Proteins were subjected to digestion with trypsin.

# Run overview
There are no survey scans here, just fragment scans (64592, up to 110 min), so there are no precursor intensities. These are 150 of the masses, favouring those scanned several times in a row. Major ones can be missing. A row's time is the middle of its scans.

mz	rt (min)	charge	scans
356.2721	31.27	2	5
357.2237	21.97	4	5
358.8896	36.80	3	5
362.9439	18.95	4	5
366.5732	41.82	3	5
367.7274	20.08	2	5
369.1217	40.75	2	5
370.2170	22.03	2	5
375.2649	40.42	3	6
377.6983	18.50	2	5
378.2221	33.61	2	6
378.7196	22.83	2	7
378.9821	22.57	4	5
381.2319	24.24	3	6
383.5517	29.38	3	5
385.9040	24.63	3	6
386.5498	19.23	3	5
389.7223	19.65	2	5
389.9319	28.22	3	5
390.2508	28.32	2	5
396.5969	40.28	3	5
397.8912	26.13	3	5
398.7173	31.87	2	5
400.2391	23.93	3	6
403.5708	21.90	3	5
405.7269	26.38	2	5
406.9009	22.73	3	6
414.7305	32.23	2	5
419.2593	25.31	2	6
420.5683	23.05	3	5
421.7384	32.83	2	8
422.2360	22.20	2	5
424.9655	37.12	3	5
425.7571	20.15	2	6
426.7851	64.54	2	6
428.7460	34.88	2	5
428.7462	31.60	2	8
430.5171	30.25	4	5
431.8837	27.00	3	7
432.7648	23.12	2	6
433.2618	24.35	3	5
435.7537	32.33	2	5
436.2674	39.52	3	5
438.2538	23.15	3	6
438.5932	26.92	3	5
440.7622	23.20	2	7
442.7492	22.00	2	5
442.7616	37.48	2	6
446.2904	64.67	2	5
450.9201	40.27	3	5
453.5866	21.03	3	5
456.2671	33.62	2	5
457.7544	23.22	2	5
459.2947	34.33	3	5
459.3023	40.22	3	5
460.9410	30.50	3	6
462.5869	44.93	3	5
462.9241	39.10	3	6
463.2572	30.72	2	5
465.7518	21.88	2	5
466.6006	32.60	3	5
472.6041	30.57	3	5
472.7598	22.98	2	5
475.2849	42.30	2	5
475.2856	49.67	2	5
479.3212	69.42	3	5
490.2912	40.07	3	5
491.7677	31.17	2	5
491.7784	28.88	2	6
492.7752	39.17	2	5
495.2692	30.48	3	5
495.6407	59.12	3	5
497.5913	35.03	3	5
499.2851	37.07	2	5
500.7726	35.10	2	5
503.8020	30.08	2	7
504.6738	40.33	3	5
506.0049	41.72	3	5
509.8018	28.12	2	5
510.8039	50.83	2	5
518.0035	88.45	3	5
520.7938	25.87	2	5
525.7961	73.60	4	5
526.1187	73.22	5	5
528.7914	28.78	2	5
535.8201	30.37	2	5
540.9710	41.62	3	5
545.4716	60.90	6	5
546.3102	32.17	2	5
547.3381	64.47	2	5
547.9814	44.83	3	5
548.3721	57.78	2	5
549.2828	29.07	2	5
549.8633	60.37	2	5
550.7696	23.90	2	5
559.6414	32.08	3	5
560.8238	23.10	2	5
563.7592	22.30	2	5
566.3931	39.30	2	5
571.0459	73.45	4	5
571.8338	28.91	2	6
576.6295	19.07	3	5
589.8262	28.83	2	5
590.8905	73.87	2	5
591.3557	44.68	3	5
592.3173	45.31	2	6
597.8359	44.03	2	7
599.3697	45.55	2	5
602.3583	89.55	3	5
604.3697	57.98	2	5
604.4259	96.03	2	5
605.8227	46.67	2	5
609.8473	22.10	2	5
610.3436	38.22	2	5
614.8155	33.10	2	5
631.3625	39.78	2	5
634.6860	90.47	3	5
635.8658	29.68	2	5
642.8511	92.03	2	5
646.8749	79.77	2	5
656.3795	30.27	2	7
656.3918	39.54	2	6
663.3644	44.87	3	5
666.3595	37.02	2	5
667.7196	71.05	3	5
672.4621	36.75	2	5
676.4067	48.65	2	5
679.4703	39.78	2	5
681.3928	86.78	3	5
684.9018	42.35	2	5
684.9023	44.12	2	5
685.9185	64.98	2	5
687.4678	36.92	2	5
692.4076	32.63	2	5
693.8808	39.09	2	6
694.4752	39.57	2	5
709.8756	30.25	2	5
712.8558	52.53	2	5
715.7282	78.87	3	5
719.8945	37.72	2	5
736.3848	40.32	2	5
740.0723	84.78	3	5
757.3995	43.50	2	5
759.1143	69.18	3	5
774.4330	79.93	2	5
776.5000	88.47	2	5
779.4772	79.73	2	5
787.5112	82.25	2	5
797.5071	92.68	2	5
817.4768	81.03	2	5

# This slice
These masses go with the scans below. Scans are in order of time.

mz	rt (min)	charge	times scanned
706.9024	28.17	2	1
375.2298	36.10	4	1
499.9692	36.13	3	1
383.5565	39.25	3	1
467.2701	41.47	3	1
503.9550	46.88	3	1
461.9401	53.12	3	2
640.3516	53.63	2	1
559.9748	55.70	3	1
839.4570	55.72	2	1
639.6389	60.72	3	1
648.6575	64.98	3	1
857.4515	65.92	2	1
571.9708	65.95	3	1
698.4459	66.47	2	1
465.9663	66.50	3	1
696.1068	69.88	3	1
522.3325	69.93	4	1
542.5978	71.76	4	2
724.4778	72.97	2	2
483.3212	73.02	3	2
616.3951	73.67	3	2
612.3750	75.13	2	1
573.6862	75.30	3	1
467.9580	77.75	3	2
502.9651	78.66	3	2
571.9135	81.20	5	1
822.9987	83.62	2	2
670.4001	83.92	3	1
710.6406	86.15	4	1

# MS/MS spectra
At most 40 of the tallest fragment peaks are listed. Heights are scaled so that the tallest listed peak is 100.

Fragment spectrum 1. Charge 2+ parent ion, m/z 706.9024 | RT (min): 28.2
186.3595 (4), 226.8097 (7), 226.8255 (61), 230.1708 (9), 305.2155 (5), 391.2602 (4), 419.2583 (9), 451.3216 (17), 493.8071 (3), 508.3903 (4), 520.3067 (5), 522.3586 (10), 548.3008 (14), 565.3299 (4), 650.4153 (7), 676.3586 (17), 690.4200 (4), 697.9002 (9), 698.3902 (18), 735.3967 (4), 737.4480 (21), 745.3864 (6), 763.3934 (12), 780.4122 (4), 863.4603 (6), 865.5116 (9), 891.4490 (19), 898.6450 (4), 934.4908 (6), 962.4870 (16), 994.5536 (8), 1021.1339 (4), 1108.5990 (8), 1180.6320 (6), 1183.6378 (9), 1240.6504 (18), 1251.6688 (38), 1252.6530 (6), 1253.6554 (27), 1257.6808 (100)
Suggested sequence: [TMTpro]-NEQSQAK[TMTpro], probability 99%
Peaks accounted for: 451.3216 [y1+ +K[TMTpro]]; 522.3586 [y2+ +A]; 650.4153 [y3+ +Q]; 737.4480 [y4+ +S]; 865.5116 [y5+ +Q]; 994.5536 [y6+ +E]; 419.2583 [b1+ +[TMTpro]-N]; 548.3008 [b2+ +E]; 676.3586 [b3+ +Q]; 763.3934 [b4+ +S]; 891.4490 [b5+ +Q]; 962.4870 [b6+ +A]; 745.3864 [b4-H2O+]; 391.2602 [a1+]; 520.3067 [a2+]; 735.3967 [a4+]; 863.4603 [a5+]; 934.4908 [a6+]; 697.9002 [p-H2O++]; 698.3902 [p-NH3++]; 305.2155 [cleaved tag]

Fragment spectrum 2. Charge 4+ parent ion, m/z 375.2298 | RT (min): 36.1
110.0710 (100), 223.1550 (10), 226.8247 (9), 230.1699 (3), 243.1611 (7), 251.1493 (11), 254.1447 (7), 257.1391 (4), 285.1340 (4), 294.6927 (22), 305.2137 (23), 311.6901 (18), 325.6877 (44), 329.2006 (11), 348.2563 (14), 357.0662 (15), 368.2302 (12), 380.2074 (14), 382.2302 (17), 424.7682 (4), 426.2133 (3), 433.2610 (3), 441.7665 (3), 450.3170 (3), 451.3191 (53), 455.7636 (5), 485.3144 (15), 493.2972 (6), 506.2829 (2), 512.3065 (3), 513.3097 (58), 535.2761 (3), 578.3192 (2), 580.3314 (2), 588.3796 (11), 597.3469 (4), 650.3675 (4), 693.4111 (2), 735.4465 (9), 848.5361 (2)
Suggested sequence: [TMTpro]-AHHLFHK[TMTpro], probability 98%
Peaks accounted for: 451.3191 [y1+ +K[TMTpro]]; 588.3796 [y2+ +H]; 294.6927 [y2++]; 735.4465 [y3+ +F]; 368.2302 [y3++]; 848.5361 [y4+ +L]; 424.7682 [y4++]; 493.2972 [y5++ +H]; 329.2006 [y5+++]; 513.3097 [b2+ +[TMTpro]-AH]; 650.3675 [b3+ +H]; 325.6877 [b3++]; 382.2302 [b4++ +L]; 455.7636 [b5++ +F]; 348.2563 [a1+]; 485.3144 [a2+]; 223.1550 [internal HL-CO]; 251.1493 [internal HL]; 257.1391 [internal FH-CO]; 285.1340 [internal FH]; 535.2761 [internal HHLF]; 110.0710 [immonium H]; 305.2137 [cleaved tag]

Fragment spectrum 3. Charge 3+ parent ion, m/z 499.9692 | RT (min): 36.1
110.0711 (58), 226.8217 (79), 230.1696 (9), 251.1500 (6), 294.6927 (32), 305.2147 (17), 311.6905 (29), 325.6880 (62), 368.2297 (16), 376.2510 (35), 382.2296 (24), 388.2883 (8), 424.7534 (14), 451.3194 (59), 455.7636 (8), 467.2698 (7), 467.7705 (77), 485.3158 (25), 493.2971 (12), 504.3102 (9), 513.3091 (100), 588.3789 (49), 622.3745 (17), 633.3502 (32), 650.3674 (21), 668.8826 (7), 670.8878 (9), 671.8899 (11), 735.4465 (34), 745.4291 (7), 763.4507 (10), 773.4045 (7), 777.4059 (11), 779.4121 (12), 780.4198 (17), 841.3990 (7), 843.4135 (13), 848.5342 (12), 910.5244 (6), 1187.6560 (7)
Same neutral mass as scan 2, at another charge and at about the same time. The peaks in common include scan 2's b5++, y1+, y2+, y2++, y3+, y3++, y4+ and y5++.
Suggested sequence: [TMTpro]-AHHLFHK[TMTpro], probability 99%
Peaks accounted for: 451.3194 [y1+ +K[TMTpro]]; 588.3789 [y2+ +H]; 294.6927 [y2++]; 735.4465 [y3+ +F]; 368.2297 [y3++]; 848.5342 [y4+ +L]; 493.2971 [y5++ +H]; 376.2510 [b1+ +[TMTpro]-A]; 513.3091 [b2+ +H]; 650.3674 [b3+ +H]; 325.6880 [b3++]; 763.4507 [b4+ +L]; 382.2296 [b4++]; 910.5244 [b5+ +F]; 455.7636 [b5++]; 485.3158 [a2+]; 622.3745 [a3+]; 251.1500 [internal HL]; 110.0711 [immonium H]; 305.2147 [cleaved tag]

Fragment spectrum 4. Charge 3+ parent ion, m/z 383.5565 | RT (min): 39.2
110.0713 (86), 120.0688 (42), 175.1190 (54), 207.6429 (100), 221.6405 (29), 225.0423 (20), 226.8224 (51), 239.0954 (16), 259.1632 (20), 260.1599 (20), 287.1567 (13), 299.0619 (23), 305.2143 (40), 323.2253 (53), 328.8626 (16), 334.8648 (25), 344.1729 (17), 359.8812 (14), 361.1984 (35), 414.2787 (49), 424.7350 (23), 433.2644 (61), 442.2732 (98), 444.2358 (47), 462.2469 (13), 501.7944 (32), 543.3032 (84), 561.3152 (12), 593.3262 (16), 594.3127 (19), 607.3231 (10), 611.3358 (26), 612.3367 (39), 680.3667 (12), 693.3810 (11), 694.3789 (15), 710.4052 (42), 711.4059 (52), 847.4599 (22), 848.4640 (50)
Suggested sequence: unassigned

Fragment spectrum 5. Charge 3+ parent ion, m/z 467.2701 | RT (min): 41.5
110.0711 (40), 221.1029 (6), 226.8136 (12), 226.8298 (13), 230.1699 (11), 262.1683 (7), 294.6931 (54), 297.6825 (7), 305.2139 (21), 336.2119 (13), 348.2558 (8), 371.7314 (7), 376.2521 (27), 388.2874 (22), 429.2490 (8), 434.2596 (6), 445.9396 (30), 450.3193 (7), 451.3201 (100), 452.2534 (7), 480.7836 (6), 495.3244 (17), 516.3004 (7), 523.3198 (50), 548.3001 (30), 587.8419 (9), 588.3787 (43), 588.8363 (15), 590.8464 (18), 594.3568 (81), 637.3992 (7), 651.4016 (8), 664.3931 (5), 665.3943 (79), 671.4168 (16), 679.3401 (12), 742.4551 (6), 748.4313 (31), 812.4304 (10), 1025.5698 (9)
Suggested sequence: [TMTpro]-AFAAM[Oxidation]HK[TMTpro], probability 99%
Peaks accounted for: 451.3201 [y1+ +K[TMTpro]]; 588.3787 [y2+ +H]; 294.6931 [y2++]; 376.2521 [b1+ +[TMTpro]-A]; 523.3198 [b2+ +F]; 594.3568 [b3+ +A]; 665.3943 [b4+ +A]; 812.4304 [b5+ +M[Oxidation]]; 671.4168 [y3-CH4SO+]; 742.4551 [y4-CH4SO+]; 748.4313 [b5-CH4SO+]; 348.2558 [a1+]; 495.3244 [a2+]; 637.3992 [a4+]; 445.9396 [p-CH4SO+++]; 110.0711 [immonium H]; 305.2139 [cleaved tag]

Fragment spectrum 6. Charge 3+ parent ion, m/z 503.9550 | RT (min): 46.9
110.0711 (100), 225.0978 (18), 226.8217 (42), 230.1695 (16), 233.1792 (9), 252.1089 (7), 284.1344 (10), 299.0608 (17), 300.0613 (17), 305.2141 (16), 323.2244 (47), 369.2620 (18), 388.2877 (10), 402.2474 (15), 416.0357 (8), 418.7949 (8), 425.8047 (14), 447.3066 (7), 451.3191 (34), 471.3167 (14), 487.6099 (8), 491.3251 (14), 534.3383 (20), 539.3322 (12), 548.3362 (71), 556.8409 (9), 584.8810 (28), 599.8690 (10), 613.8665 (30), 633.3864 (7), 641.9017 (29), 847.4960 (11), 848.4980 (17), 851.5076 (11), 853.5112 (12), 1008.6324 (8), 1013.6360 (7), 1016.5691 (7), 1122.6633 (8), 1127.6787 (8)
Suggested sequence: [TMTpro]-K[TMTpro]LMMNHQ, probability 95%
Peaks accounted for: 284.1344 [y2+ +HQ]; 369.2620 [b1++ +[TMTpro]-K[TMTpro]]; 425.8047 [b2++ +L]; 491.3251 [b3++ +M]; 556.8409 [b4++ +M]; 613.8665 [b5++ +N]; 548.3362 [b4-NH3++]; 110.0711 [immonium H]; 305.2141 [cleaved tag]

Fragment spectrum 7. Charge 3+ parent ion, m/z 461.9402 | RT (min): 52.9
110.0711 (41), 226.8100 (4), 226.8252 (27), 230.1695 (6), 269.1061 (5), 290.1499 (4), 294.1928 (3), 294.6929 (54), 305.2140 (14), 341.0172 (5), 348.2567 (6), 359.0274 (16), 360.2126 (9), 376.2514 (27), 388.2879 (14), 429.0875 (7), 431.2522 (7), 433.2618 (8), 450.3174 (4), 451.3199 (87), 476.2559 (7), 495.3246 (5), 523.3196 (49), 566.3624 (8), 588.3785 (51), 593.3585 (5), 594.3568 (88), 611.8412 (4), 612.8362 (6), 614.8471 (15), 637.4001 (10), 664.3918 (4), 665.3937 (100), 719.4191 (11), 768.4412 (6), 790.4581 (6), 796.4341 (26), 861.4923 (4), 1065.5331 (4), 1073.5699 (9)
Relative to scan 5, the neutral mass is about 15.99 Da lighter. Shared peaks include that scan's b1+, b2+, b3+, b4+, y1+, y2+ and y2++. Moved by the same mass: scan 5's b5+ to 796.4341.
Suggested sequence: [TMTpro]-AFAAMHK[TMTpro], probability 99%
Peaks accounted for: 451.3199 [y1+ +K[TMTpro]]; 588.3785 [y2+ +H]; 294.6929 [y2++]; 719.4191 [y3+ +M]; 360.2126 [y3++]; 790.4581 [y4+ +A]; 861.4923 [y5+ +A]; 431.2522 [y5++]; 376.2514 [b1+ +[TMTpro]-A]; 523.3196 [b2+ +F]; 594.3568 [b3+ +A]; 665.3937 [b4+ +A]; 796.4341 [b5+ +M]; 348.2567 [a1+]; 495.3246 [a2+]; 566.3624 [a3+]; 637.4001 [a4+]; 768.4412 [a5+]; 269.1061 [internal MH]; 290.1499 [internal FAA]; 110.0711 [immonium H]; 305.2140 [cleaved tag]

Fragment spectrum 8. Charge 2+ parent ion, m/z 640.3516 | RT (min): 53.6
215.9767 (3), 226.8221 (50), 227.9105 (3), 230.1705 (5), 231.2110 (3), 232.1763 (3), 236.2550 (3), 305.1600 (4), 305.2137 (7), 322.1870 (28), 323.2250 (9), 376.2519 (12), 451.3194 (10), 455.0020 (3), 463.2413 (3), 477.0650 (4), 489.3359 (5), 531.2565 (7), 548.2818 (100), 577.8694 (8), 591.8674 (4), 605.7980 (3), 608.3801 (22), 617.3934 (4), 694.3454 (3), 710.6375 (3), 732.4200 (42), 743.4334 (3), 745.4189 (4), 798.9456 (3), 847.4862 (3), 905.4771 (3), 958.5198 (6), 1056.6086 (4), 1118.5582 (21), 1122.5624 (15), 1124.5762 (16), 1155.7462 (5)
Suggested sequence: [TMTpro]-ALQDPEFR, probability 65%
Peaks accounted for: 322.1870 [y2+ +FR]; 548.2818 [y4+ +PE]; 376.2519 [b1+ +[TMTpro]-A]; 489.3359 [b2+ +L]; 617.3934 [b3+ +Q]; 732.4200 [b4+ +D]; 958.5198 [b6+ +PE]; 305.1600 [y2-NH3+]; 531.2565 [y4-NH3+]; 305.2137 [cleaved tag]

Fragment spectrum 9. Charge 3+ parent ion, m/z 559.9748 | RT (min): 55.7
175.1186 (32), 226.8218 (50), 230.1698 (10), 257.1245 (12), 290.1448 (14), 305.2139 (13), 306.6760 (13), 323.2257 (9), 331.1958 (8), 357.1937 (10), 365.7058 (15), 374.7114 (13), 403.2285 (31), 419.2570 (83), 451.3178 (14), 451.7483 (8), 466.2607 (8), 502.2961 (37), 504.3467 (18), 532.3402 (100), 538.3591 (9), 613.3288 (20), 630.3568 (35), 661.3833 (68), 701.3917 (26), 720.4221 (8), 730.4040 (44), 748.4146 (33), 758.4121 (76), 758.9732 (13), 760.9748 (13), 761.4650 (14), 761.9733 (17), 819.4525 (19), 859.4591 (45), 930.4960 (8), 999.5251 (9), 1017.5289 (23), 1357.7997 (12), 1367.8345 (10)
Suggested sequence: [TMTpro]-NLESATGAQVLDR, probability 99%
Peaks accounted for: 175.1186 [y1+ +R]; 290.1448 [y2+ +D]; 403.2285 [y3+ +L]; 502.2961 [y4+ +V]; 630.3568 [y5+ +Q]; 701.3917 [y6+ +A]; 758.4121 [y7+ +G]; 859.4591 [y8+ +T]; 930.4960 [y9+ +A]; 1017.5289 [y10+ +S]; 419.2570 [b1+ +[TMTpro]-N]; 532.3402 [b2+ +L]; 661.3833 [b3+ +E]; 748.4146 [b4+ +S]; 819.4525 [b5+ +A]; 613.3288 [y5-NH3+]; 306.6760 [y5-H2O++]; 999.5251 [y10-H2O+]; 730.4040 [b4-H2O+]; 504.3467 [a2+]; 720.4221 [a4+]; 257.1245 [internal GAQ]; 305.2139 [cleaved tag]

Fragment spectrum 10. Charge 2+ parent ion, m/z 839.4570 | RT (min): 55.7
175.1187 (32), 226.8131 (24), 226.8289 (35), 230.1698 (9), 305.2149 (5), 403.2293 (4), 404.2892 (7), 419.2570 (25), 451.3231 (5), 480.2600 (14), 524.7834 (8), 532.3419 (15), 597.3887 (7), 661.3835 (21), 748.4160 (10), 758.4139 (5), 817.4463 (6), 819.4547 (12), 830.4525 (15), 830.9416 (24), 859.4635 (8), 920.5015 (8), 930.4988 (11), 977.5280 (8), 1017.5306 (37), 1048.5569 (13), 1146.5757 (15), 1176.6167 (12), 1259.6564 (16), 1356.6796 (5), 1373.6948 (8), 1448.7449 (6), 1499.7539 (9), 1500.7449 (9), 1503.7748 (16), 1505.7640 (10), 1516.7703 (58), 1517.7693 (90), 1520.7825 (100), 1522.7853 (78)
The same neutral mass as scan 9, at another charge and at about the same time. Shared peaks include that scan's b4+, b5+, y1+, y3+, y7+, y8+, y9+ and y10+.
Suggested sequence: [TMTpro]-NLESATGAQVLDR, probability 99%
Peaks accounted for: 175.1187 [y1+ +R]; 403.2293 [y3+ +LD]; 758.4139 [y7+]; 859.4635 [y8+ +T]; 930.4988 [y9+ +A]; 1017.5306 [y10+ +S]; 1146.5757 [y11+ +E]; 1259.6564 [y12+ +L]; 419.2570 [b1+ +[TMTpro]-N]; 532.3419 [b2+ +L]; 661.3835 [b3+ +E]; 748.4160 [b4+ +S]; 819.4547 [b5+ +A]; 920.5015 [b6+ +T]; 977.5280 [b7+ +G]; 1048.5569 [b8+ +A]; 1176.6167 [b9+ +Q]; 830.4525 [p-H2O++]; 830.9416 [p-NH3++]; 305.2149 [cleaved tag]

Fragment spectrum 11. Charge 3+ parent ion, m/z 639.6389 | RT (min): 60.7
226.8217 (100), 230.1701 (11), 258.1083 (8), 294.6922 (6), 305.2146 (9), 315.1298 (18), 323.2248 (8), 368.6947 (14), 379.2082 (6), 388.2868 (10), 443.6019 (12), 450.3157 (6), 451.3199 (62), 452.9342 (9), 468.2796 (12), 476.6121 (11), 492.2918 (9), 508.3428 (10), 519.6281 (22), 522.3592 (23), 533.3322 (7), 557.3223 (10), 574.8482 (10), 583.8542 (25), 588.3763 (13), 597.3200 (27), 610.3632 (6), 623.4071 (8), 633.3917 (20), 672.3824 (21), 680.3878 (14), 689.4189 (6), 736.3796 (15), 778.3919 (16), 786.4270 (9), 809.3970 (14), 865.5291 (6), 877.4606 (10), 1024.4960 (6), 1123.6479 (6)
Suggested sequence: [TMTpro]-YEPDEENPM[Oxidation]LGFR, probability 99%
Peaks accounted for: 379.2082 [y3+ +GFR]; 492.2918 [y4+ +L]; 736.3796 [y6+ +PM[Oxidation]]; 368.6947 [y6++]; 468.2796 [b1+ +[TMTpro]-Y]; 597.3200 [b2+ +E]; 809.3970 [b4+ +PD]; 672.3824 [y6-CH4SO+]; 786.4270 [y7-CH4SO+]; 305.2146 [cleaved tag]

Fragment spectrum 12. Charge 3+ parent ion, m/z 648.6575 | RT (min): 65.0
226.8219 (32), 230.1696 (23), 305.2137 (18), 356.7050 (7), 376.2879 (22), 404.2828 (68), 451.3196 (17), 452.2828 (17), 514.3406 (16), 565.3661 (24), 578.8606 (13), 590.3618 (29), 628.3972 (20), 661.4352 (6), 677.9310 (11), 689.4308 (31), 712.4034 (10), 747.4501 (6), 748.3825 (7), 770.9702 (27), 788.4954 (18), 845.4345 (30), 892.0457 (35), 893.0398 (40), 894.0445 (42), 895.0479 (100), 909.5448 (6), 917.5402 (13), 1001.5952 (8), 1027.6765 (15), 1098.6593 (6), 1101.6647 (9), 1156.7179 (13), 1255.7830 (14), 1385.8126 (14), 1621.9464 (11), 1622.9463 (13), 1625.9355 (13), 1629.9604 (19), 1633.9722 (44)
Suggested sequence: [TMTpro]-FLM[Oxidation]EEEPTTEEIR, probability 90%
Peaks accounted for: 748.3825 [y6+]; 845.4345 [y7+ +P]; 452.2828 [b1+ +[TMTpro]-F]; 565.3661 [b2+ +L]; 712.4034 [b3+ +M[Oxidation]]; 305.2137 [cleaved tag]
Probably co-isolated: [TMTpro]-VWVVEGSK[TMTpro]K[TMTpro]/3 at m/z 648.74, with 451.3196 [y1+]; 590.3618 [b2+]; 689.4308 [b3+]; 788.4954 [b4+]; 917.5402 [b5+]; 1027.6765 [y4+]; 1156.7179 [y5+]; 1255.7830 [y6+]

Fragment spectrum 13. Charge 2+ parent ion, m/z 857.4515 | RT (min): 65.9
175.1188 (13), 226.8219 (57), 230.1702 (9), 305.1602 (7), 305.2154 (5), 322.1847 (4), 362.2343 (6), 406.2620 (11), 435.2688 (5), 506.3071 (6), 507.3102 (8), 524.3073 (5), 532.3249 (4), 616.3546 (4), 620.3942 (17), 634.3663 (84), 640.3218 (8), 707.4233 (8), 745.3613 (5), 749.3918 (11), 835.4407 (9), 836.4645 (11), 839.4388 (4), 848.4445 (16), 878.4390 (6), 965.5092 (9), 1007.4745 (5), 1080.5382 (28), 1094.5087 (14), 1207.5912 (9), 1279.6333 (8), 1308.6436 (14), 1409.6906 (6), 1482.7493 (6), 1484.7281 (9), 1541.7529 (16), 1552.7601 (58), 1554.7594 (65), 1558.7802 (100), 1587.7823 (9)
Suggested sequence: [TMTpro]-TTLSEEDQALFR, probability 99%
Peaks accounted for: 175.1188 [y1+ +R]; 322.1847 [y2+ +F]; 435.2688 [y3+ +L]; 506.3071 [y4+ +A]; 634.3663 [y5+ +Q]; 749.3918 [y6+ +D]; 878.4390 [y7+ +E]; 1007.4745 [y8+ +E]; 1094.5087 [y9+ +S]; 1207.5912 [y10+ +L]; 1308.6436 [y11+ +T]; 406.2620 [b1+ +[TMTpro]-T]; 507.3102 [b2+ +T]; 620.3942 [b3+ +L]; 707.4233 [b4+ +S]; 836.4645 [b5+ +E]; 965.5092 [b6+ +E]; 1080.5382 [b7+ +D]; 1279.6333 [b9+ +QA]; 305.1602 [y2-NH3+]; 848.4445 [p-H2O++]; 305.2154 [cleaved tag]

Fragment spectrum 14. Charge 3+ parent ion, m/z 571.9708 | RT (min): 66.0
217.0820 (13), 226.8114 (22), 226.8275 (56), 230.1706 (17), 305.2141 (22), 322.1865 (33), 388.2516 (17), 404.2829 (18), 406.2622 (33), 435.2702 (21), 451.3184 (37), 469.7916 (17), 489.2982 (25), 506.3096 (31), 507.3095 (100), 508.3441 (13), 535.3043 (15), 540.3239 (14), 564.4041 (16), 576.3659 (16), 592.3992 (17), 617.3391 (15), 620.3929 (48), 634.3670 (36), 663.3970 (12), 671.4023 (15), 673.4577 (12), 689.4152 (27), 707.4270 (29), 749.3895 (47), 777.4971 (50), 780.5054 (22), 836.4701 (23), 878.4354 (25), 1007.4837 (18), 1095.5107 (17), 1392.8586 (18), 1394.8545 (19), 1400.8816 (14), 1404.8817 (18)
The same neutral mass as scan 13, at another charge and at about the same time. Recurring here: that scan's b5+, y2+, y3+, y4+, y5+, y6+, y7+ and y8+.
Suggested sequence: [TMTpro]-TTLSEEDQALFR, probability 99%
Peaks accounted for: 322.1865 [y2+ +FR]; 435.2702 [y3+ +L]; 506.3096 [y4+ +A]; 634.3670 [y5+ +Q]; 749.3895 [y6+ +D]; 878.4354 [y7+ +E]; 1007.4837 [y8+ +E]; 406.2622 [b1+ +[TMTpro]-T]; 507.3095 [b2+ +T]; 620.3929 [b3+ +L]; 707.4270 [b4+ +S]; 836.4701 [b5+ +E]; 617.3391 [y5-NH3+]; 489.2982 [b2-H2O+]; 689.4152 [b4-H2O+]; 592.3992 [a3+]; 217.0820 [internal SE]; 305.2141 [cleaved tag]

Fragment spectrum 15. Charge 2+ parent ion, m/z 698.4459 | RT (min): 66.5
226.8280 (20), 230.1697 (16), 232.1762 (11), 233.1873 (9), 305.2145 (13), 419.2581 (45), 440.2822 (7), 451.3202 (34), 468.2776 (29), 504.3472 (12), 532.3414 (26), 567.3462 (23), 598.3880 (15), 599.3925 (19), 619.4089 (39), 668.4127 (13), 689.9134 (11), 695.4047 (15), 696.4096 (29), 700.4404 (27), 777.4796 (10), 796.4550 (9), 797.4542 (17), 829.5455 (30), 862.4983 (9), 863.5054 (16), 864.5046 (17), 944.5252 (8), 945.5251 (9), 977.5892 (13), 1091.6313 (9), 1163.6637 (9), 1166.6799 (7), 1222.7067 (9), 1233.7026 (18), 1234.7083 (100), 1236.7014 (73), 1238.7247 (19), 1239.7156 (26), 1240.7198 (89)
Suggested sequence: [TMTpro]-YVPLPAK[TMTpro], probability 90%
Peaks accounted for: 451.3202 [y1+ +K[TMTpro]]; 619.4089 [y3+ +PA]; 829.5455 [y5+ +PL]; 468.2776 [b1+ +[TMTpro]-Y]; 567.3462 [b2+ +V]; 777.4796 [b4+ +PL]; 504.3472 [y2-H2O+]; 440.2822 [a1+]; 305.2145 [cleaved tag]

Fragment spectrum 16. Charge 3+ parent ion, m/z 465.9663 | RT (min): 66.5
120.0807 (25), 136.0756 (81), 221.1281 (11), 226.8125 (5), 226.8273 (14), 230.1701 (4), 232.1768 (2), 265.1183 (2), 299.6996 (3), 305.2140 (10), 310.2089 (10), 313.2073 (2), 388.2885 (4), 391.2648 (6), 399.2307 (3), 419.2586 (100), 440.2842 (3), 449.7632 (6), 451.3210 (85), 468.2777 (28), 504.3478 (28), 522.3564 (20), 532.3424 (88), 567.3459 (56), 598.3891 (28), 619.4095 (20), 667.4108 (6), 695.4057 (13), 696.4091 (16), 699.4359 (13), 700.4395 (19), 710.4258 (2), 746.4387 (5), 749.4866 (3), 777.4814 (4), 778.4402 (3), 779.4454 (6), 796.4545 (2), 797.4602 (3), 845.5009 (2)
Same neutral mass as scan 15, at another charge and at about the same time. Recurring here: scan 15's b1+, b2+, b4+, y1+ and y3+.
Suggested sequence: [TMTpro]-YVPLPAK[TMTpro], probability 95%
Peaks accounted for: 451.3210 [y1+ +K[TMTpro]]; 522.3564 [y2+ +A]; 619.4095 [y3+ +P]; 310.2089 [y3++]; 468.2777 [b1+ +[TMTpro]-Y]; 567.3459 [b2+ +V]; 777.4814 [b4+ +PL]; 504.3478 [y2-H2O+]; 440.2842 [a1+]; 749.4866 [a4+]; 136.0756 [immonium Y]; 305.2140 [cleaved tag]

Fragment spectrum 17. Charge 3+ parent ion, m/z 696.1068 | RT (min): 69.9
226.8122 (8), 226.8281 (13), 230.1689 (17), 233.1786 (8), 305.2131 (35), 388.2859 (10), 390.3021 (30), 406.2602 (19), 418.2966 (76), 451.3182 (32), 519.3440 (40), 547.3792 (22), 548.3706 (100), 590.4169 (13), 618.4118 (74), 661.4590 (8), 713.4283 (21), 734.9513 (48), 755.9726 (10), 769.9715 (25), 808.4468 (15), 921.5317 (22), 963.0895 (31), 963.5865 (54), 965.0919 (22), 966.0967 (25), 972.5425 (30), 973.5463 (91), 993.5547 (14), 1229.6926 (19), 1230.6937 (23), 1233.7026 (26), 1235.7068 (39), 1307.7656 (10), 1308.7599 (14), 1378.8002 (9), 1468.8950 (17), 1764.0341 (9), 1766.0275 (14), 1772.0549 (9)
Suggested sequence: [TMTpro]-TLVPYDK[TMTpro]IPK[TMTpro], probability 99%
Peaks accounted for: 451.3182 [y1+ +K[TMTpro]]; 548.3706 [y2+ +P]; 661.4590 [y3+ +I]; 547.3792 [y4++ +K[TMTpro]]; 1468.8950 [y7+ +PYD]; 734.9513 [y7++]; 406.2602 [b1+ +[TMTpro]-T]; 519.3440 [b2+ +L]; 618.4118 [b3+ +V]; 993.5547 [b6+ +PYD]; 713.4283 [b7++ +K[TMTpro]]; 769.9715 [b8++ +I]; 590.4169 [a3+]; 808.4468 [internal PYDK[TMTpro]]; 921.5317 [internal PYDK[TMTpro]I]; 305.2131 [cleaved tag]

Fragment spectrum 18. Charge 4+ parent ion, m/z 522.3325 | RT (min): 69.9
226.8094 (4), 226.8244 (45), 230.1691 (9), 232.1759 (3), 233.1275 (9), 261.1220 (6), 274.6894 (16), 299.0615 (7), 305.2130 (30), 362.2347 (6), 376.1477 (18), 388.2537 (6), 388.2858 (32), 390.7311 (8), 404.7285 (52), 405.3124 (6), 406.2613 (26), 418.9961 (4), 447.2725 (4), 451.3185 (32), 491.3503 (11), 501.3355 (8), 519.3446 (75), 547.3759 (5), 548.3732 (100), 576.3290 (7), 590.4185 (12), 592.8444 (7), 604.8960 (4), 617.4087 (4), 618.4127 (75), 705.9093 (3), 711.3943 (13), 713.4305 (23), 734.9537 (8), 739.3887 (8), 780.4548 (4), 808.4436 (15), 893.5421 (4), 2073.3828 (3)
Same neutral mass as scan 17, at another charge and at about the same time. Recurring here: that scan's b1+, b2+, b3+, b7++, y1+, y2+, y4++ and y7++.
Suggested sequence: [TMTpro]-TLVPYDK[TMTpro]IPK[TMTpro], probability 99%
Peaks accounted for: 451.3185 [y1+ +K[TMTpro]]; 548.3732 [y2+ +P]; 274.6894 [y2++]; 547.3759 [y4++ +K[TMTpro]I]; 604.8960 [y5++ +D]; 734.9537 [y7++ +PY]; 406.2613 [b1+ +[TMTpro]-T]; 519.3446 [b2+ +L]; 618.4127 [b3+ +V]; 713.4305 [b7++]; 501.3355 [b2-H2O+]; 491.3503 [a2+]; 590.4185 [a3+]; 233.1275 [internal PY-CO]; 261.1220 [internal PY]; 376.1477 [internal PYD]; 711.3943 [internal YDK[TMTpro]]; 305.2130 [cleaved tag]

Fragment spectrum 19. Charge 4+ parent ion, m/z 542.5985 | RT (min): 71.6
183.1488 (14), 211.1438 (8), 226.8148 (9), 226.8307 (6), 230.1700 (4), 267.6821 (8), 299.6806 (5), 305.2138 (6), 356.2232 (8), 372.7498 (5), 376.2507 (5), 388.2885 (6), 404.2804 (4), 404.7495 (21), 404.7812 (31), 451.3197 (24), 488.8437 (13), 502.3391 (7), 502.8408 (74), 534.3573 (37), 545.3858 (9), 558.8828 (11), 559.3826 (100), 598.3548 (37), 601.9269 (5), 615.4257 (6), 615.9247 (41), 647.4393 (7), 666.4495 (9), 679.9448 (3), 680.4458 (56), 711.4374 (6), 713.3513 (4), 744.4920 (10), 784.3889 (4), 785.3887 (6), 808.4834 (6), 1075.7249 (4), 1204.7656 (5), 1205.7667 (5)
Suggested sequence: [TMTpro]-AK[TMTpro]PVLLEPIM[Oxidation]K[TMTpro], probability 99%
Peaks accounted for: 451.3197 [y1+ +K[TMTpro]]; 598.3548 [y2+ +M[Oxidation]]; 299.6806 [y2++]; 711.4374 [y3+ +I]; 356.2232 [y3++]; 404.7495 [y4++ +P]; 376.2507 [b1+ +[TMTpro]-A]; 404.7812 [b2++ +K[TMTpro]]; 502.8408 [b4++ +PV]; 559.3826 [b5++ +L]; 615.9247 [b6++ +L]; 680.4458 [b7++ +E]; 534.3573 [y2-CH4SO+]; 267.6821 [y2-CH4SO++]; 647.4393 [y3-CH4SO+]; 744.4920 [y4-CH4SO+]; 372.7498 [y4-CH4SO++]; 183.1488 [internal PI-CO]; 211.1438 [internal PI]; 305.2138 [cleaved tag]

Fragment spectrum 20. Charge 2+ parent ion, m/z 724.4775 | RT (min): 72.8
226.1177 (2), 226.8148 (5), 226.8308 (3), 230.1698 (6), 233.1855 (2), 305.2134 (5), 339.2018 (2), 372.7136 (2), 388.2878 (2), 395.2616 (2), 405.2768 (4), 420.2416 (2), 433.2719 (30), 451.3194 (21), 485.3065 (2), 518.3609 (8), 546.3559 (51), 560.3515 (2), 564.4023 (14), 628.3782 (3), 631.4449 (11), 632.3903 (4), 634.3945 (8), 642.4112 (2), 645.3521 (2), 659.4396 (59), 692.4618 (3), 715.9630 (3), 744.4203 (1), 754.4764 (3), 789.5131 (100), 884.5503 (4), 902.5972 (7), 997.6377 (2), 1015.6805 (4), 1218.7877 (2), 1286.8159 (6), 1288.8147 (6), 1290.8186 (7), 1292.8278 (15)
Suggested sequence: [TMTpro]-QLIPQLK[TMTpro], probability 99%
Peaks accounted for: 451.3194 [y1+ +K[TMTpro]]; 564.4023 [y2+ +L]; 692.4618 [y3+ +Q]; 789.5131 [y4+ +P]; 395.2616 [y4++]; 902.5972 [y5+ +I]; 1015.6805 [y6+ +L]; 433.2719 [b1+ +[TMTpro]-Q]; 546.3559 [b2+ +L]; 659.4396 [b3+ +I]; 884.5503 [b5+ +PQ]; 997.6377 [b6+ +L]; 642.4112 [b3-NH3+]; 405.2768 [a1+]; 518.3609 [a2+]; 631.4449 [a3+]; 715.9630 [p-NH3++]; 226.1177 [internal PQ]; 339.2018 [internal IPQ]; 305.2134 [cleaved tag]

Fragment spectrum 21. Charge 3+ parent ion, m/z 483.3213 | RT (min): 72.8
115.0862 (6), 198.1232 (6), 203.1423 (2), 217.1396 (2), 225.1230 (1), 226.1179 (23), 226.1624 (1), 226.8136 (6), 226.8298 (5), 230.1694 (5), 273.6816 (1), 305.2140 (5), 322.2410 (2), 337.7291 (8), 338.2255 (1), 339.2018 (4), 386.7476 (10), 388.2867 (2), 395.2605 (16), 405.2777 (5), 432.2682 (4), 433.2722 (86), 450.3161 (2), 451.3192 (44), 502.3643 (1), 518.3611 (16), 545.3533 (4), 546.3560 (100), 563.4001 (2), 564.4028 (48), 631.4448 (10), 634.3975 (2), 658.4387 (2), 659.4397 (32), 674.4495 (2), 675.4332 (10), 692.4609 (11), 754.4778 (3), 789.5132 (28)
The same neutral mass as scan 20, in a different charge state and at about the same time. The peaks in common include that scan's b1+, b2+, b3+, y1+, y2+, y3+, y4+ and y4++.
Suggested sequence: [TMTpro]-QLIPQLK[TMTpro], probability 99%
Peaks accounted for: 451.3192 [y1+ +K[TMTpro]]; 226.1624 [y1++]; 564.4028 [y2+ +L]; 692.4609 [y3+ +Q]; 789.5132 [y4+ +P]; 395.2605 [y4++]; 433.2722 [b1+ +[TMTpro]-Q]; 546.3560 [b2+ +L]; 659.4397 [b3+ +I]; 674.4495 [y3-H2O+]; 675.4332 [y3-NH3+]; 386.7476 [y4-NH3++]; 405.2777 [a1+]; 518.3611 [a2+]; 631.4448 [a3+]; 198.1232 [internal PQ-CO]; 226.1179 [internal PQ]; 339.2018 [internal IPQ]; 305.2140 [cleaved tag]

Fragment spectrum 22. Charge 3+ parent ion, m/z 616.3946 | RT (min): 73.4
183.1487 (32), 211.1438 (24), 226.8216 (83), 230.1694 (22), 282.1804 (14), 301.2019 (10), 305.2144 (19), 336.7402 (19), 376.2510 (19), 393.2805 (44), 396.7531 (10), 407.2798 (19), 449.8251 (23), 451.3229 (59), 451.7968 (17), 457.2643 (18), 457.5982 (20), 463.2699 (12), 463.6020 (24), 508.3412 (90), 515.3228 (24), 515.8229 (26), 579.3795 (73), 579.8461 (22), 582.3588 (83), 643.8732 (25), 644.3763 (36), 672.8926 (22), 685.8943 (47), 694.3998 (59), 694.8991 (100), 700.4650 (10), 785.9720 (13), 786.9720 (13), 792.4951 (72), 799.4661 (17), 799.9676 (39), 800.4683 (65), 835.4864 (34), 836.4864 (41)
Suggested sequence: AK[TMTpro]PVLLEPIMK[TMTpro], probability 99%
Peaks accounted for: 451.3229 [y1+ +K[TMTpro]]; 582.3588 [y2+ +M]; 792.4951 [y4+ +PI]; 396.7531 [y4++]; 301.2019 [b3++ +AK[TMTpro]P]; 700.4650 [b4+ +V]; 407.2798 [b5++ +L]; 305.2144 [cleaved tag]

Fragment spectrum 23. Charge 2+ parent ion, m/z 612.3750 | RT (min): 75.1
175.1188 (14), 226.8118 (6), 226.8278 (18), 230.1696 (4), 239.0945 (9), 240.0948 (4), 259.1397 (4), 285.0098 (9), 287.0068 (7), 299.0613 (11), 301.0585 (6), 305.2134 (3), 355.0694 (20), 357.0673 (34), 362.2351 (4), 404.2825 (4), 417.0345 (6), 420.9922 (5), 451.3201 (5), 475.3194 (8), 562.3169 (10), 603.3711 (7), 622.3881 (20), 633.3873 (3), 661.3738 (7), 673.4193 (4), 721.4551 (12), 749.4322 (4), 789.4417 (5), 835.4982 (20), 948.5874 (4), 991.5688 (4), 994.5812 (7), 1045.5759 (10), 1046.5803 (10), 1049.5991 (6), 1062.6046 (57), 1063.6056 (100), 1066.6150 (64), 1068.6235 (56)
Suggested sequence: [TMTpro]-GLFVNLTR, probability 99%
Peaks accounted for: 175.1188 [y1+ +R]; 749.4322 [y6+]; 362.2351 [b1+ +[TMTpro]-G]; 475.3194 [b2+ +L]; 622.3881 [b3+ +F]; 721.4551 [b4+ +V]; 835.4982 [b5+ +N]; 948.5874 [b6+ +L]; 259.1397 [y2-NH3+]; 603.3711 [p-H2O++]; 305.2134 [cleaved tag]

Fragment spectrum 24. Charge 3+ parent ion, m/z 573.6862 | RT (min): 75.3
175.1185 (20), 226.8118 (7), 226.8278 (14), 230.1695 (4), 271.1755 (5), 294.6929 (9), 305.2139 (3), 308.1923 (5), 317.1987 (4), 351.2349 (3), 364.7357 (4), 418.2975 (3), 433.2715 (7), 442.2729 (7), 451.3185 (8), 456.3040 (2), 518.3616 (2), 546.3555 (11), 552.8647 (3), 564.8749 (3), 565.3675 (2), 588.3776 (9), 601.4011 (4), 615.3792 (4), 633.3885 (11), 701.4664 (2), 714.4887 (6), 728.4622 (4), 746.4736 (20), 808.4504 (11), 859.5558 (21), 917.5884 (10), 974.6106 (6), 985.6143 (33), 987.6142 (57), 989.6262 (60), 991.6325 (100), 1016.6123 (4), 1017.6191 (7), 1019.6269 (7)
Suggested sequence: [TMTpro]-LQFDPILHK[TMTpro], probability 90%
Peaks accounted for: 451.3185 [y1+ +K[TMTpro]]; 588.3776 [y2+ +H]; 294.6929 [y2++]; 701.4664 [y3+ +L]; 351.2349 [y3++]; 456.3040 [y5++ +PI]; 418.2975 [b1+ +[TMTpro]-L]; 546.3555 [b2+ +Q]; 808.4504 [b4+ +FD]; 518.3616 [a2+]; 305.2139 [cleaved tag]

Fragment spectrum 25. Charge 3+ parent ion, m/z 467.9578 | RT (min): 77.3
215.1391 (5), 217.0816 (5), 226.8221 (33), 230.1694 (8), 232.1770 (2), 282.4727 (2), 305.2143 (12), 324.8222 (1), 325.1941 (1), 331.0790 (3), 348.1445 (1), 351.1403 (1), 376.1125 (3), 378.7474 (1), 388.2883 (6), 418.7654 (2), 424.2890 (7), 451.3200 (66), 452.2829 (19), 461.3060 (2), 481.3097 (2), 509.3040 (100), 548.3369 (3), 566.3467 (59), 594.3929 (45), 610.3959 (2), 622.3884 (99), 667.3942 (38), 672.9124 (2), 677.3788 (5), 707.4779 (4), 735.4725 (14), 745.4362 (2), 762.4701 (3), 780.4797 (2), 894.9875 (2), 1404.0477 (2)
Suggested sequence: [TMTpro]-FGLLTDK[TMTpro], probability 99%
Peaks accounted for: 451.3200 [y1+ +K[TMTpro]]; 566.3467 [y2+ +D]; 667.3942 [y3+ +T]; 780.4797 [y4+ +L]; 452.2829 [b1+ +[TMTpro]-F]; 509.3040 [b2+ +G]; 622.3884 [b3+ +L]; 735.4725 [b4+ +L]; 548.3369 [y2-H2O+]; 325.1941 [y3-H2O++]; 762.4701 [y4-H2O+]; 424.2890 [a1+]; 481.3097 [a2+]; 594.3929 [a3+]; 707.4779 [a4+]; 215.1391 [internal LT]; 217.0816 [internal TD]; 305.2143 [cleaved tag]

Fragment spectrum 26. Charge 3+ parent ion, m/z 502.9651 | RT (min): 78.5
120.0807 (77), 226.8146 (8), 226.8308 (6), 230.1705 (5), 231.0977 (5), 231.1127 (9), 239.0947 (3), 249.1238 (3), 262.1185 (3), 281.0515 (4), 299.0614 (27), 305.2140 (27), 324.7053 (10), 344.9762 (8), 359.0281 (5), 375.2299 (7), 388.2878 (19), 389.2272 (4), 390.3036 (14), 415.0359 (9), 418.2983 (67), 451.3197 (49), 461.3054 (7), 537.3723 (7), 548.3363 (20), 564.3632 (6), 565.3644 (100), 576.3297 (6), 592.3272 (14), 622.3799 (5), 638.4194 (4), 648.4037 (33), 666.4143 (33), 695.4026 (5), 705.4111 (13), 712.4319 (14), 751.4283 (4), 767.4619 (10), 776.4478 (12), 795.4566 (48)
Suggested sequence: [TMTpro]-LFTEFNK[TMTpro], probability 98%
Peaks accounted for: 451.3197 [y1+ +K[TMTpro]]; 712.4319 [y3+ +FN]; 418.2983 [b1+ +[TMTpro]-L]; 565.3644 [b2+ +F]; 666.4143 [b3+ +T]; 795.4566 [b4+ +E]; 548.3363 [y2-NH3+]; 695.4026 [y3-NH3+]; 648.4037 [b3-H2O+]; 390.3036 [a1+]; 537.3723 [a2+]; 638.4194 [a3+]; 767.4619 [a4+]; 231.0977 [internal TE]; 231.1127 [internal FT-H2O]; 249.1238 [internal FT]; 262.1185 [internal FN]; 120.0807 [immonium F]; 305.2140 [cleaved tag]

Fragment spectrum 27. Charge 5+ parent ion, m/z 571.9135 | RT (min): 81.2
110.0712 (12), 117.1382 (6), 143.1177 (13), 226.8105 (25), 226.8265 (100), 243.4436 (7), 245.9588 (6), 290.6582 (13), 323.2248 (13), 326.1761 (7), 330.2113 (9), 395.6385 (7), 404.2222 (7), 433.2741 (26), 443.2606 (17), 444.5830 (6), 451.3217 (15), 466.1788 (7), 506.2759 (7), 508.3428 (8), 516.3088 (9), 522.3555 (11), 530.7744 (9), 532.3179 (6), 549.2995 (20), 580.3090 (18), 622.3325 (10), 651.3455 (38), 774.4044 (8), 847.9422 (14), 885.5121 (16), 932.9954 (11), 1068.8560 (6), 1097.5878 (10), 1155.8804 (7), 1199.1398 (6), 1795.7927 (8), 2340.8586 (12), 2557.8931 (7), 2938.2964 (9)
Suggested sequence: [TMTpro]-AGM[Oxidation]AVGLAGLFIEAHPDPEHAK[TMTpro], probability 99%
Peaks accounted for: 451.3217 [y1+ +K[TMTpro]]; 522.3555 [y2+ +A]; 330.2113 [y3++ +H]; 885.5121 [y5+ +PE]; 443.2606 [y5++]; 1097.5878 [y7+ +PD]; 549.2995 [y7++]; 774.4044 [y11++]; 847.9422 [y12++ +F]; 932.9954 [y14++ +GL]; 622.3325 [y14+++]; 433.2741 [b2+ +[TMTpro]-AG]; 580.3090 [b3+ +M[Oxidation]]; 651.3455 [b4+ +A]; 516.3088 [b3-CH4SO+]; 110.0712 [immonium H]

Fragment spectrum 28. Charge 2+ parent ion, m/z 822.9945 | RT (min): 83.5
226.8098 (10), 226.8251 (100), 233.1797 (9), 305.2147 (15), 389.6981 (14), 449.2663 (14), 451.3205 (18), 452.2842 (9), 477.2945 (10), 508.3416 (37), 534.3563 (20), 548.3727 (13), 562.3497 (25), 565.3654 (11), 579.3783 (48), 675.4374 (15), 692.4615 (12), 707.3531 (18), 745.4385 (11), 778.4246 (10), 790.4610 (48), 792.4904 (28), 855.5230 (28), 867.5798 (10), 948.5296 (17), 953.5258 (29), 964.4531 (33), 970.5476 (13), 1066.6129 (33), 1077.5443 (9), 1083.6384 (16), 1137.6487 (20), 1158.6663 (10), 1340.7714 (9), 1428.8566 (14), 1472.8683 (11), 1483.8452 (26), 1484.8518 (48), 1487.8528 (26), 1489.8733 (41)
Suggested sequence: [TMTpro]-SGILDYIAGK[TMTpro], probability 99%
Peaks accounted for: 451.3205 [y1+ +K[TMTpro]]; 508.3416 [y2+ +G]; 579.3783 [y3+ +A]; 692.4615 [y4+ +I]; 855.5230 [y5+ +Y]; 970.5476 [y6+ +D]; 1083.6384 [y7+ +L]; 449.2663 [b2+ +[TMTpro]-SG]; 562.3497 [b3+ +I]; 675.4374 [b4+ +L]; 790.4610 [b5+ +D]; 953.5258 [b6+ +Y]; 1066.6129 [b7+ +I]; 1137.6487 [b8+ +A]; 534.3563 [a3+]; 305.2147 [cleaved tag]

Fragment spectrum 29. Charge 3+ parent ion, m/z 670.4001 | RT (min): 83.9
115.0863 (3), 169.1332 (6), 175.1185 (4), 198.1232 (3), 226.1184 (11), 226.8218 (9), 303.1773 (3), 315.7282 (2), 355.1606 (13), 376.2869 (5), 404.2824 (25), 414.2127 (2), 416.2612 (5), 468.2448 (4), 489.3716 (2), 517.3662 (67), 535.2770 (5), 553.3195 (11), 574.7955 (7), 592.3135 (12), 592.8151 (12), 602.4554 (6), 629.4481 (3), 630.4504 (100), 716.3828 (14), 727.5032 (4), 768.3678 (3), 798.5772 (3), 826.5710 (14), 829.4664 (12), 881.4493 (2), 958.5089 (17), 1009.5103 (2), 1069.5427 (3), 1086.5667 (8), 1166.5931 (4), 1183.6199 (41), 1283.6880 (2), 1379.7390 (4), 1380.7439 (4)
Suggested sequence: [TMTpro]-VLIPVPQELYHLQR, probability 99%
Peaks accounted for: 175.1185 [y1+ +R]; 303.1773 [y2+ +Q]; 416.2612 [y3+ +L]; 553.3195 [y4+ +H]; 716.3828 [y5+ +Y]; 829.4664 [y6+ +L]; 958.5089 [y7+ +E]; 1086.5667 [y8+ +Q]; 1183.6199 [y9+ +P]; 592.3135 [y9++]; 1379.7390 [y11+ +PV]; 404.2824 [b1+ +[TMTpro]-V]; 517.3662 [b2+ +L]; 630.4504 [b3+ +I]; 727.5032 [b4+ +P]; 826.5710 [b5+ +V]; 1069.5427 [y8-NH3+]; 535.2770 [y8-NH3++]; 1166.5931 [y9-NH3+]; 376.2869 [a1+]; 489.3716 [a2+]; 602.4554 [a3+]; 798.5772 [a5+]; 198.1232 [internal PQ-CO]; 226.1184 [internal PQ]; 355.1606 [internal PQE]; 414.2127 [internal LYH]; 468.2448 [internal PQEL]; 768.3678 [internal PQELYH]; 592.8151 [y9++ iso1]; 1380.7439 [y11+ iso1]

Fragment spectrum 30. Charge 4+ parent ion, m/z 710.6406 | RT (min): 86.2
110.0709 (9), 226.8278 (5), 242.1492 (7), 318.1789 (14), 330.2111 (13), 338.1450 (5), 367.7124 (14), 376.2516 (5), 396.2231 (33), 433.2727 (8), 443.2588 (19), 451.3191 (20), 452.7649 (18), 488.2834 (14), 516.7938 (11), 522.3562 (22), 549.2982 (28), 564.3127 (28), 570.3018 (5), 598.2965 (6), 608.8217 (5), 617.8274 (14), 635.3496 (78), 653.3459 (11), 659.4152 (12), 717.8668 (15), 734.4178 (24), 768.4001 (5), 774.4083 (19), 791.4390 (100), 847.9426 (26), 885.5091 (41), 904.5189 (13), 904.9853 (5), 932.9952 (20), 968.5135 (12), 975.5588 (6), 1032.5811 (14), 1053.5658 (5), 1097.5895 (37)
Against scan 27, the neutral mass is about 16.00 Da lighter. Recurring here: scan 27's y3++, y5+, y5++, y7+, y7++, y11++, y12++ and y14++. Moved by the same mass: that scan's b3+ to 564.3127, b4+ to 635.3496.
Suggested sequence: [TMTpro]-AGMAVGLAGLFIEAHPDPEHAK[TMTpro], probability 99%
Peaks accounted for: 451.3191 [y1+ +K[TMTpro]]; 522.3562 [y2+ +A]; 659.4152 [y3+ +H]; 330.2111 [y3++]; 885.5091 [y5+ +PE]; 443.2588 [y5++]; 1097.5895 [y7+ +PD]; 549.2982 [y7++]; 617.8274 [y8++ +H]; 653.3459 [y9++ +A]; 717.8668 [y10++ +E]; 774.4083 [y11++ +I]; 847.9426 [y12++ +F]; 932.9952 [y14++ +GL]; 968.5135 [y15++ +A]; 1053.5658 [y17++ +GL]; 376.2516 [b1+ +[TMTpro]-A]; 433.2727 [b2+ +G]; 564.3127 [b3+ +M]; 635.3496 [b4+ +A]; 734.4178 [b5+ +V]; 791.4390 [b6+ +G]; 904.5189 [b7+ +L]; 975.5588 [b8+ +A]; 1032.5811 [b9+ +G]; 608.8217 [y8-H2O++]; 242.1492 [internal GLA]; 318.1789 [internal GLF]; 338.1450 [internal EAH]; 110.0709 [immonium H]

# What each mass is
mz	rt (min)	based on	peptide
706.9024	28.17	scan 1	[TMTpro]-NEQSQAK[TMTpro]
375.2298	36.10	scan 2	[TMTpro]-AHHLFHK[TMTpro]
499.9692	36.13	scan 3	[TMTpro]-AHHLFHK[TMTpro]
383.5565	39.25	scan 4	no label
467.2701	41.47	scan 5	[TMTpro]-AFAAM[Oxidation]HK[TMTpro]
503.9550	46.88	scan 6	[TMTpro]-K[TMTpro]LMMNHQ
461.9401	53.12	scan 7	[TMTpro]-AFAAMHK[TMTpro]
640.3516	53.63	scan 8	[TMTpro]-ALQDPEFR (uncertain)
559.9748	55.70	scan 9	[TMTpro]-NLESATGAQVLDR
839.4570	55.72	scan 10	[TMTpro]-NLESATGAQVLDR
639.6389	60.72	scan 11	[TMTpro]-YEPDEENPM[Oxidation]LGFR
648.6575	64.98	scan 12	[TMTpro]-FLM[Oxidation]EEEPTTEEIR
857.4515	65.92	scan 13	[TMTpro]-TTLSEEDQALFR
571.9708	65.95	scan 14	[TMTpro]-TTLSEEDQALFR
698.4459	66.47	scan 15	[TMTpro]-YVPLPAK[TMTpro]
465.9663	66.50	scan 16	[TMTpro]-YVPLPAK[TMTpro]
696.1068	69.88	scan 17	[TMTpro]-TLVPYDK[TMTpro]IPK[TMTpro]
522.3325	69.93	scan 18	[TMTpro]-TLVPYDK[TMTpro]IPK[TMTpro]
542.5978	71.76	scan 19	[TMTpro]-AK[TMTpro]PVLLEPIM[Oxidation]K[TMTpro]
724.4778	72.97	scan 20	[TMTpro]-QLIPQLK[TMTpro]
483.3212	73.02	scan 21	[TMTpro]-QLIPQLK[TMTpro]
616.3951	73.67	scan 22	AK[TMTpro]PVLLEPIMK[TMTpro]
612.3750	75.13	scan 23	[TMTpro]-GLFVNLTR
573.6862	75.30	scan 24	[TMTpro]-LQFDPILHK[TMTpro]
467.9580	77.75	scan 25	[TMTpro]-FGLLTDK[TMTpro]
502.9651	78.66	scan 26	[TMTpro]-LFTEFNK[TMTpro]
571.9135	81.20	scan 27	[TMTpro]-AGM[Oxidation]AVGLAGLFIEAHPDPEHAK[TMTpro]
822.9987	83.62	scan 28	[TMTpro]-SGILDYIAGK[TMTpro]
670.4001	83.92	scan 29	[TMTpro]-VLIPVPQELYHLQR
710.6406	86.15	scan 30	[TMTpro]-AGMAVGLAGLFIEAHPDPEHAK[TMTpro]